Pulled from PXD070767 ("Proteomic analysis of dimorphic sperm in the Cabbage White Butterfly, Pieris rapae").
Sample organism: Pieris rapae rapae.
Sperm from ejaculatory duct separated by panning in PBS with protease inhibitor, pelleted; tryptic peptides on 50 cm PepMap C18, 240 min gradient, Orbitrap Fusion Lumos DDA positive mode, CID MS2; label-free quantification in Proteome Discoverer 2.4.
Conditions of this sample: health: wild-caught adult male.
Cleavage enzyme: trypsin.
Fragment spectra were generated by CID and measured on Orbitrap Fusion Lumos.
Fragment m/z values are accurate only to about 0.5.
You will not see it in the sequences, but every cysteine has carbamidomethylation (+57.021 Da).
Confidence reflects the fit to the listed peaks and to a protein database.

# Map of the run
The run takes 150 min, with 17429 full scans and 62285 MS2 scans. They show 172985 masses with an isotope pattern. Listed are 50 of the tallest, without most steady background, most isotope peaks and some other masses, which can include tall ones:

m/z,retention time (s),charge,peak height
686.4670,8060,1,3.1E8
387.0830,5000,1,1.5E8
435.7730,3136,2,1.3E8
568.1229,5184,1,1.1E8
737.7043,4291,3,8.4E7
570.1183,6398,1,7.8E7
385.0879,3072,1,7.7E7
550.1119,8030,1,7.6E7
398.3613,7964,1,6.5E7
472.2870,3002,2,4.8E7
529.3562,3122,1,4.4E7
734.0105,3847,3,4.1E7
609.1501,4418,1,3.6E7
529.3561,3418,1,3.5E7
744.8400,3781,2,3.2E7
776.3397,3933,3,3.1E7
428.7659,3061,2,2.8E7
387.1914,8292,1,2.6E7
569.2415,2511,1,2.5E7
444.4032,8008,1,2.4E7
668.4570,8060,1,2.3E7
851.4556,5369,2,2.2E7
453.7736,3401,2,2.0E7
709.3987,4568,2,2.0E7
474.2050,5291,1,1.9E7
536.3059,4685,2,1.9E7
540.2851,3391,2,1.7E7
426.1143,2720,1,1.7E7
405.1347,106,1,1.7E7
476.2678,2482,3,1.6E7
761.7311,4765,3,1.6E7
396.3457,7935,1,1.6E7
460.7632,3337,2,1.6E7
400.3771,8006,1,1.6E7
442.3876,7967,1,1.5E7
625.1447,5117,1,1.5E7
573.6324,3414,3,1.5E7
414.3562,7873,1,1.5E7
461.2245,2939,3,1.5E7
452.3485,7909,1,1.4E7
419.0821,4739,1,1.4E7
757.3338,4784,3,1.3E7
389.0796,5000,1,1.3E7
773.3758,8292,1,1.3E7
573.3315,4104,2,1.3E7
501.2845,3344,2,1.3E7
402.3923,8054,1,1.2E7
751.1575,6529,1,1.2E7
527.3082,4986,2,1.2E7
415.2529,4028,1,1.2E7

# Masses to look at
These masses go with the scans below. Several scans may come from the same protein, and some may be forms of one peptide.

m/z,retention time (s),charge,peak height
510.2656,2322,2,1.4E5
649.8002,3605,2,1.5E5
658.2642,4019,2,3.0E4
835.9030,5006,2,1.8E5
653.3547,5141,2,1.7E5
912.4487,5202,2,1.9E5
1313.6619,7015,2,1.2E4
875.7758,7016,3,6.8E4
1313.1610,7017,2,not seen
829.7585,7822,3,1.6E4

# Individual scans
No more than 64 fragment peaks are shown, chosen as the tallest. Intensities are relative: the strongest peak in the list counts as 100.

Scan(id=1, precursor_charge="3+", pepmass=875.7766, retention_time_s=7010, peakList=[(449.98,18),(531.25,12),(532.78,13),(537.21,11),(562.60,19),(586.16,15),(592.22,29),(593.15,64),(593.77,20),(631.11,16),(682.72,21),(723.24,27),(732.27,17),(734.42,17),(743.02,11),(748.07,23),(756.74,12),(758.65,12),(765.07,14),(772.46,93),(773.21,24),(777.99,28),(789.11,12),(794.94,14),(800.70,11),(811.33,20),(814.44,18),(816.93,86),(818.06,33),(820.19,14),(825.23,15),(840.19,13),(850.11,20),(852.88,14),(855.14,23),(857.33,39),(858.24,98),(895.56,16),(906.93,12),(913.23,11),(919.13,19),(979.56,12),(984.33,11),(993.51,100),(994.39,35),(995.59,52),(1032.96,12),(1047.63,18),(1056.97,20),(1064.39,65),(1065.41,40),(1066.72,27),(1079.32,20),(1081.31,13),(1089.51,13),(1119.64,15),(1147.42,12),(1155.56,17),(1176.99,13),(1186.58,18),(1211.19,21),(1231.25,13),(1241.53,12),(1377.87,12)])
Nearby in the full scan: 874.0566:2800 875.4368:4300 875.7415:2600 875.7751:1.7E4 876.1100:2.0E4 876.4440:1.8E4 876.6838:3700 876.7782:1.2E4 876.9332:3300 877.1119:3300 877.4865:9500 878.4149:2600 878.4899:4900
Candidate sequences:
* AIFGEVDWNDVDTVAPVFISFVGK 0.90
Source protein: Uncharacterized protein (PMACD_LOCUS14156, A0A821X000, Pieris macdunnoughi)
Assigned peaks:
537.21,y5
732.27,b7
772.46,b14-H2O 2+
816.93,b15 2+
993.51,y9
994.39,y9 isotope
1047.63,y10-NH3
1064.39,y10
1065.41,y10 isotope
1147.42,b10
1231.25,b23-H2O 2+

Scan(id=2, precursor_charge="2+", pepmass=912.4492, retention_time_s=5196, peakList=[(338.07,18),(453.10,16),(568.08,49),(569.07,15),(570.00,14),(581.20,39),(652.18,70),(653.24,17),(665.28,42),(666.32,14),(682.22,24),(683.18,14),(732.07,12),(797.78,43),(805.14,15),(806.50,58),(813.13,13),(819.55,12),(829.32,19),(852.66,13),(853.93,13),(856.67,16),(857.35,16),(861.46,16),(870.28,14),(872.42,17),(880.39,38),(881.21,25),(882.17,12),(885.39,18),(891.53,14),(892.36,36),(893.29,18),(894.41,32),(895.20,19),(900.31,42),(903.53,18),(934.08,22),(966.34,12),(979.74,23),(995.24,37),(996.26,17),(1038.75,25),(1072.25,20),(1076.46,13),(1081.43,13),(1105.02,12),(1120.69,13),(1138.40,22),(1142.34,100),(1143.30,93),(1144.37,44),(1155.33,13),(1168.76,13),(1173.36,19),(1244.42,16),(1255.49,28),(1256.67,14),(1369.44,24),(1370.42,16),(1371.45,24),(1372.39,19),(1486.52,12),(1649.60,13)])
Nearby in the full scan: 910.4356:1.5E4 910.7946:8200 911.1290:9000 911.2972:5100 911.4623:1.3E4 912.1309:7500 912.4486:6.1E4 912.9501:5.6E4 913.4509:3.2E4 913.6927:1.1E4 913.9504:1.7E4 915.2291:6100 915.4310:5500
Candidate sequences:
* LVNQNIFDDIAQDYR 0.99
Source protein: Uncharacterized protein (PIBRA_LOCUS7184, A0A9P0XD56, Pieris brassicae)
Assigned peaks:
338.07,y2
453.10,y3
581.20,y4
652.18,y5
653.24,y5 isotope
665.28,b6-NH3
666.32,b6-NH3 isotope
682.22,b6
806.50,y13 2+
829.32,b7
880.39,y7
881.21,y7 isotope
903.53,parent-H2O 2+
995.24,y8
996.26,y8 isotope
1142.34,y9
1155.33,b10-NH3
1255.49,y10
1256.67,y10 isotope
1369.44,y11
1370.42,y11 isotope
1371.45,b12
1372.39,b12 isotope
1486.52,b13
1649.60,b14

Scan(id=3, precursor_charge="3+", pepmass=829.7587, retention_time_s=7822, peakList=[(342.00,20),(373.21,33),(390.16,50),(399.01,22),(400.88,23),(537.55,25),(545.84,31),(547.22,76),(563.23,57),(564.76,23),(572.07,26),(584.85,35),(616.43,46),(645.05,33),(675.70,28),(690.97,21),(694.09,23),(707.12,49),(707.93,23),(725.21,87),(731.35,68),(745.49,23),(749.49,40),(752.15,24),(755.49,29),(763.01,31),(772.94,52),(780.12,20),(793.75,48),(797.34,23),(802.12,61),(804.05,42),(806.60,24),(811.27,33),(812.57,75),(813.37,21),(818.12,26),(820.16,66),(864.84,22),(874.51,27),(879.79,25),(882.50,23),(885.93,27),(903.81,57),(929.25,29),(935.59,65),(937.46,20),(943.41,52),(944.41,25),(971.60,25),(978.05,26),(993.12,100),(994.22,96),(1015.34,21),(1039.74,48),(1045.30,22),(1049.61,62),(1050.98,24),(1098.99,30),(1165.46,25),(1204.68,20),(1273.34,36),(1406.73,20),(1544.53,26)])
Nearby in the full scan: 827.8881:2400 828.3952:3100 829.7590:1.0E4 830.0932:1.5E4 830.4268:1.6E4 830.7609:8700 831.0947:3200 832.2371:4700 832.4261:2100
Candidate sequences:
* MESIMDLPSNLALEIVDILQDK 0.90
Source protein: Uncharacterized protein (PMACD_LOCUS14156, A0A821X000, Pieris macdunnoughi)
Assigned peaks:
390.16,y3
616.43,y5 or b11 2+
707.12,b6
707.93,b6 isotope
731.35,y6
772.94,b14 2+
820.16,b7
943.41,y8
944.41,y8 isotope
993.12,b18 2+
1049.61,b19 2+
1544.53,b14

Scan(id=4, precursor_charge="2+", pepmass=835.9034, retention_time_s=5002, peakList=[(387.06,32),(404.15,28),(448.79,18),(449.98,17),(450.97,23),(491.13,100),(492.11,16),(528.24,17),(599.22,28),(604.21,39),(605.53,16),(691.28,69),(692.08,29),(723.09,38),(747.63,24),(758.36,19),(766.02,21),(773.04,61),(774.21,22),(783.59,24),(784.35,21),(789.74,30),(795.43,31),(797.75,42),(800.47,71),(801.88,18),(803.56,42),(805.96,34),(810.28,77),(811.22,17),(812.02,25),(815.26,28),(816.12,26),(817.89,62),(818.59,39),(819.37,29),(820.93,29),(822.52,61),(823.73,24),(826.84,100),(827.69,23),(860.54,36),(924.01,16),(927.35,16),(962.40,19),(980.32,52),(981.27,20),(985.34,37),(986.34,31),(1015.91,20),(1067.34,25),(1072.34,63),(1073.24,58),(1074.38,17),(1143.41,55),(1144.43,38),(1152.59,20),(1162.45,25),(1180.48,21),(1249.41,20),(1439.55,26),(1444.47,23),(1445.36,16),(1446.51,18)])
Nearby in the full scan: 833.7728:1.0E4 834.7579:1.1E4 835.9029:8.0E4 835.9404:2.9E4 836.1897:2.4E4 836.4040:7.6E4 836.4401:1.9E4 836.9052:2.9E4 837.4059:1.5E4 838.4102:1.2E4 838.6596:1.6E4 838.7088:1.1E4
Candidate sequences:
* LIDGEASFFSISGDGR 0.99
Source protein: Uncharacterized protein (PIBRA_LOCUS7184, A0A9P0XD56, Pieris brassicae)
Assigned peaks:
387.06,y4-NH3
404.15,y4
491.13,y5
492.11,y5 isotope
528.24,b5
599.22,b6
604.21,y6
691.28,y7
692.08,y7 isotope
815.26,b8-H2O
826.84,parent-H2O 2+
962.40,b9-H2O
980.32,b9
981.27,b9 isotope
985.34,y9
1067.34,b10
1072.34,y10
1143.41,y11
1144.43,y11 isotope
1162.45,b11-H2O
1180.48,b11
1249.41,b12-H2O
1439.55,b14
1444.47,y14
1445.36,y14 isotope

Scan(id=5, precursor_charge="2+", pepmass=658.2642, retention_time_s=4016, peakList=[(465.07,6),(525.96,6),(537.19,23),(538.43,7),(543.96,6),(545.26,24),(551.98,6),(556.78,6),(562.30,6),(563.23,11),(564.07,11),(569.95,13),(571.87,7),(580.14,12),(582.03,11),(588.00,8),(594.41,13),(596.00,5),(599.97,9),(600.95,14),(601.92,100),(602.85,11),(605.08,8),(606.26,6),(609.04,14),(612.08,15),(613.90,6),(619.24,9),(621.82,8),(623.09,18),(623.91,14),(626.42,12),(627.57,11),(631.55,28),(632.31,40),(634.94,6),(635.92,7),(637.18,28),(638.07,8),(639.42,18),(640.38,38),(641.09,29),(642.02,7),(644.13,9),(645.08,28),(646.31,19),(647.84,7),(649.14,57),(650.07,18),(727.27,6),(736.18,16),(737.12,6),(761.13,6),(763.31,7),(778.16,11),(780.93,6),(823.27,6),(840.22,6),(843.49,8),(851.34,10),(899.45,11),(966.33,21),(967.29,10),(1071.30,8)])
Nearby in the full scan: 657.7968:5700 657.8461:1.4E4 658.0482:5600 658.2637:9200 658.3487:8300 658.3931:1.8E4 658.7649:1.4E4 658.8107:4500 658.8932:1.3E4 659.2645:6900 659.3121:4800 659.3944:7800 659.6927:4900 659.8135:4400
Candidate sequences:
* YWDDPSDDFR 0.90
Source protein: Uncharacterized protein (PIBRA_LOCUS7184, A0A9P0XD56, Pieris brassicae)
Assigned peaks:
465.07,b3
562.30,b4-H2O
580.14,b4
639.42,y5
649.14,parent-H2O 2+
736.18,y6
737.12,y6 isotope
851.34,y7
966.33,y8
967.29,y8 isotope

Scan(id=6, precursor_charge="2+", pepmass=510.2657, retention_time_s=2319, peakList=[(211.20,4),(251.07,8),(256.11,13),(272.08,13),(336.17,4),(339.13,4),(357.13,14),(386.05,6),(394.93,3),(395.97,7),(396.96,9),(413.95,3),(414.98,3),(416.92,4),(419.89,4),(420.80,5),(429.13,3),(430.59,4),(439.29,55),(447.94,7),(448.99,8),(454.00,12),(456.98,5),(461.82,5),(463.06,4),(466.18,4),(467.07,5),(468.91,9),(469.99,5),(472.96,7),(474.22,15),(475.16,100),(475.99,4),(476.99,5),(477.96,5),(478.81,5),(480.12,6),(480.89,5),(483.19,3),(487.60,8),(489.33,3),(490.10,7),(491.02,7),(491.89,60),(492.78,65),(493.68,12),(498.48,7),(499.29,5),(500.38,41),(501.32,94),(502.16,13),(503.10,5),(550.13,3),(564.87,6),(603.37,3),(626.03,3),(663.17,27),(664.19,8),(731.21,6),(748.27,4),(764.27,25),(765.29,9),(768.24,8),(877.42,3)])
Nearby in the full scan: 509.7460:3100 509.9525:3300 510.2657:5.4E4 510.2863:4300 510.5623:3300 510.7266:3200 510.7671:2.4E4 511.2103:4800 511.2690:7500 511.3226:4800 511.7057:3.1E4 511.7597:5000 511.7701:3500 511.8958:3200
Candidate sequences:
* AALTYNNPR 0.99
Source protein: Uncharacterized protein (PIBRA_LOCUS7184, A0A9P0XD56, Pieris brassicae)
Assigned peaks:
256.11,b3
272.08,y2
339.13,b4-H2O
357.13,b4
386.05,y3
439.29,y7 2+
475.16,y8 2+
483.19,y4-NH3
500.38,y4
501.32,parent-H2O 2+
663.17,y5
664.19,y5 isotope
731.21,b7-NH3
748.27,b7
764.27,y6
765.29,y6 isotope
877.42,y7

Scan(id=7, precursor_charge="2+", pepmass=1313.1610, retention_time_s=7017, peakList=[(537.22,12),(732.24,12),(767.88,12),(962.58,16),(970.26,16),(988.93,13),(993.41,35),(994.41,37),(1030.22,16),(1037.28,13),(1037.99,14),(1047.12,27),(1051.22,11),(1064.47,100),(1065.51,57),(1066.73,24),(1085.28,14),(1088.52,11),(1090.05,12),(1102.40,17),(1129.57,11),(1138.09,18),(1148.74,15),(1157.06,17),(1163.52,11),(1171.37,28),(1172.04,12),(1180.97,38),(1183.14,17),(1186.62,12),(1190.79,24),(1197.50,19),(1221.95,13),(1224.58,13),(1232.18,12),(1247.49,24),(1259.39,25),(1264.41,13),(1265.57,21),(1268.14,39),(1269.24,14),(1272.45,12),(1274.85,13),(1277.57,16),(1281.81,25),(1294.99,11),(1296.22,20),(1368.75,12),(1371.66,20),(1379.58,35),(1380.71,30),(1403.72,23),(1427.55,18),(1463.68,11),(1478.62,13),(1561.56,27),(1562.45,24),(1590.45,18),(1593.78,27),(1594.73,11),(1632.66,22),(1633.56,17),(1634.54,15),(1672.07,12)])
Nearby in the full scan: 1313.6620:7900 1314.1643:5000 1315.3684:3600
Same neutral mass as scan 1, at another charge and at about the same time. Recurring here: scan 1's b7, y5, y9 and y10.
Candidate sequences:
* AIFGEVDWNDVDTVAPVFISFVGK 0.90
Source protein: Uncharacterized protein (PMACD_LOCUS14156, A0A821X000, Pieris macdunnoughi)
Assigned peaks:
537.22,y5
732.24,b7
993.41,y9
1064.47,y10
1065.51,y10 isotope
1163.52,y11
1277.57,y23 2+
1379.58,y13
1380.71,y13 isotope
1478.62,y14
1561.56,b14
1562.45,b14 isotope
1593.78,y15
1594.73,y15 isotope
1632.66,b15
1633.56,b15 isotope

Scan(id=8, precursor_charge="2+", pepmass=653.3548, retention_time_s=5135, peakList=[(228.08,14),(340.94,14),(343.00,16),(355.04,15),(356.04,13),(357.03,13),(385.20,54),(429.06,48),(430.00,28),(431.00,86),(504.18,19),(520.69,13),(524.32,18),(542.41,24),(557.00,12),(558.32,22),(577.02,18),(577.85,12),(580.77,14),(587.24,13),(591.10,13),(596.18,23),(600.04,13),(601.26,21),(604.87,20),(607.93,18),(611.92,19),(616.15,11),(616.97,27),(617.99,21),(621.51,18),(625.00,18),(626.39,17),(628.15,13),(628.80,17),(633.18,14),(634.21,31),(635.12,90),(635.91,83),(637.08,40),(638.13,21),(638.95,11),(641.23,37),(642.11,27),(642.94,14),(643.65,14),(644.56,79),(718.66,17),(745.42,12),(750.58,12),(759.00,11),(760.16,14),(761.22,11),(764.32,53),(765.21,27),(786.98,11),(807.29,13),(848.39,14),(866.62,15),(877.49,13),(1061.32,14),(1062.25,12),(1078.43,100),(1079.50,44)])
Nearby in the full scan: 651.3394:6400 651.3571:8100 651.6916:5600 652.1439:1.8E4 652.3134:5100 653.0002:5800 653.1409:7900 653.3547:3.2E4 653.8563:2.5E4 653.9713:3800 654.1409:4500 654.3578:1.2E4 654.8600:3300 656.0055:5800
Candidate sequences:
* NINSLIFDIEK 0.98
Source protein: Uncharacterized protein (PMACD_LOCUS14156, A0A821X000, Pieris macdunnoughi)
Assigned peaks:
228.08,b2
429.06,b4
504.18,y4
644.56,parent-H2O 2+
764.32,y6
765.21,y6 isotope
877.49,y7
1078.43,y9
1079.50,y9 isotope

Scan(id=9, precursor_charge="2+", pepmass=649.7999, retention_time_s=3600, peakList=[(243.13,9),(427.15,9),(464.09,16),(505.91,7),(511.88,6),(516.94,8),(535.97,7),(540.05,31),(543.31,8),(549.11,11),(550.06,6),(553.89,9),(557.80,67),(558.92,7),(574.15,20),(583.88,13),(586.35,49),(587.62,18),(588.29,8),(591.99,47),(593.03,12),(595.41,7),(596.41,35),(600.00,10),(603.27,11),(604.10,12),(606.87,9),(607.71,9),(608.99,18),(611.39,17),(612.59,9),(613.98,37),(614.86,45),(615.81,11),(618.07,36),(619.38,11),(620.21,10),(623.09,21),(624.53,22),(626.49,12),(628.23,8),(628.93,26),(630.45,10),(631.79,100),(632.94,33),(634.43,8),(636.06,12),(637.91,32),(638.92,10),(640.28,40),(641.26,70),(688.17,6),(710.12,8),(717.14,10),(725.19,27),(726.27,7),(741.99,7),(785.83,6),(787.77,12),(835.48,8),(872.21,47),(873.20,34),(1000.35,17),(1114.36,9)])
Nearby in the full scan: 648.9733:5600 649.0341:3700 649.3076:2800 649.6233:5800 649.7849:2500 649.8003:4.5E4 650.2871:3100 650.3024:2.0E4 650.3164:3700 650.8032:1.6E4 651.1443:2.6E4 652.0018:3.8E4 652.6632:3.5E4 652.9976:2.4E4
Candidate sequences:
* LANQFNFCER 0.99
Source protein: Uncharacterized protein (PIBRA_LOCUS7184, A0A9P0XD56, Pieris brassicae)
Assigned peaks:
427.15,b4
464.09,y3
557.80,y8 2+
574.15,b5
688.17,b6
725.19,y5
726.27,y5 isotope
835.48,b7
872.21,y6
873.20,y6 isotope
1000.35,y7
1114.36,y8

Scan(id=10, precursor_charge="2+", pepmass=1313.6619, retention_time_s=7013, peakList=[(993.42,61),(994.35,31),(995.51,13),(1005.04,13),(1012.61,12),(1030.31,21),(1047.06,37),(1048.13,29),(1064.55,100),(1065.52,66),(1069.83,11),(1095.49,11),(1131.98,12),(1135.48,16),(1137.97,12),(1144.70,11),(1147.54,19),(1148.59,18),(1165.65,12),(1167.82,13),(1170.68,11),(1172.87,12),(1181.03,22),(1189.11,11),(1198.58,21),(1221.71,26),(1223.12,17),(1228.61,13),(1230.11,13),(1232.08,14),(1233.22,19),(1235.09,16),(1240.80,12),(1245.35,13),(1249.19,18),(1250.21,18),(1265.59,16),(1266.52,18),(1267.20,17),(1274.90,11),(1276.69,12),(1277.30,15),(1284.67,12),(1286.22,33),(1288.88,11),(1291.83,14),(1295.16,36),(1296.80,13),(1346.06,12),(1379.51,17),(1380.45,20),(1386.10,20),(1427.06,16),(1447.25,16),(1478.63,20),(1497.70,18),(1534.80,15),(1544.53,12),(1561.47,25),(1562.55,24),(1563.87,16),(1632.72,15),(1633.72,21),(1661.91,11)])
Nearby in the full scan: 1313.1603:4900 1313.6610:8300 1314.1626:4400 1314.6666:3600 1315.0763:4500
Candidate sequences: unknown

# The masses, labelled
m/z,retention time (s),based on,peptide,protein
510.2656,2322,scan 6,AALTYNNPR,Uncharacterized protein (A0A9P0XD56)
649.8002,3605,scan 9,LANQFNFCER,Uncharacterized protein (A0A9P0XD56)
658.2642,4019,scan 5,YWDDPSDDFR,Uncharacterized protein (A0A9P0XD56)
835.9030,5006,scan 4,LIDGEASFFSISGDGR,Uncharacterized protein (A0A9P0XD56)
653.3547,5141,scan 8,NINSLIFDIEK,Uncharacterized protein (A0A821X000)
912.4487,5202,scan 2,LVNQNIFDDIAQDYR,Uncharacterized protein (A0A9P0XD56)
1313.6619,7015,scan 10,unlabelled,-
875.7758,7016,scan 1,AIFGEVDWNDVDTVAPVFISFVGK,Uncharacterized protein (A0A821X000)
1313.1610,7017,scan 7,AIFGEVDWNDVDTVAPVFISFVGK,Uncharacterized protein (A0A821X000)
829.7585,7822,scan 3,MESIMDLPSNLALEIVDILQDK,Uncharacterized protein (A0A821X000)

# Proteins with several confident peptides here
- Scans 1, 3, 7 and 8: 3 peptides of Uncharacterized protein (PMACD_LOCUS14156, A0A821X000, Pieris macdunnoughi). These scans cover residues 512-522, 545-568 and 621-642 of its 691 residues.
- Scans 2, 4, 5, 6 and 9: 5 peptides of Uncharacterized protein (PIBRA_LOCUS7184, A0A9P0XD56, Pieris brassicae). These scans cover residues 252-270, 350-374 and 507-522 of its 561 residues.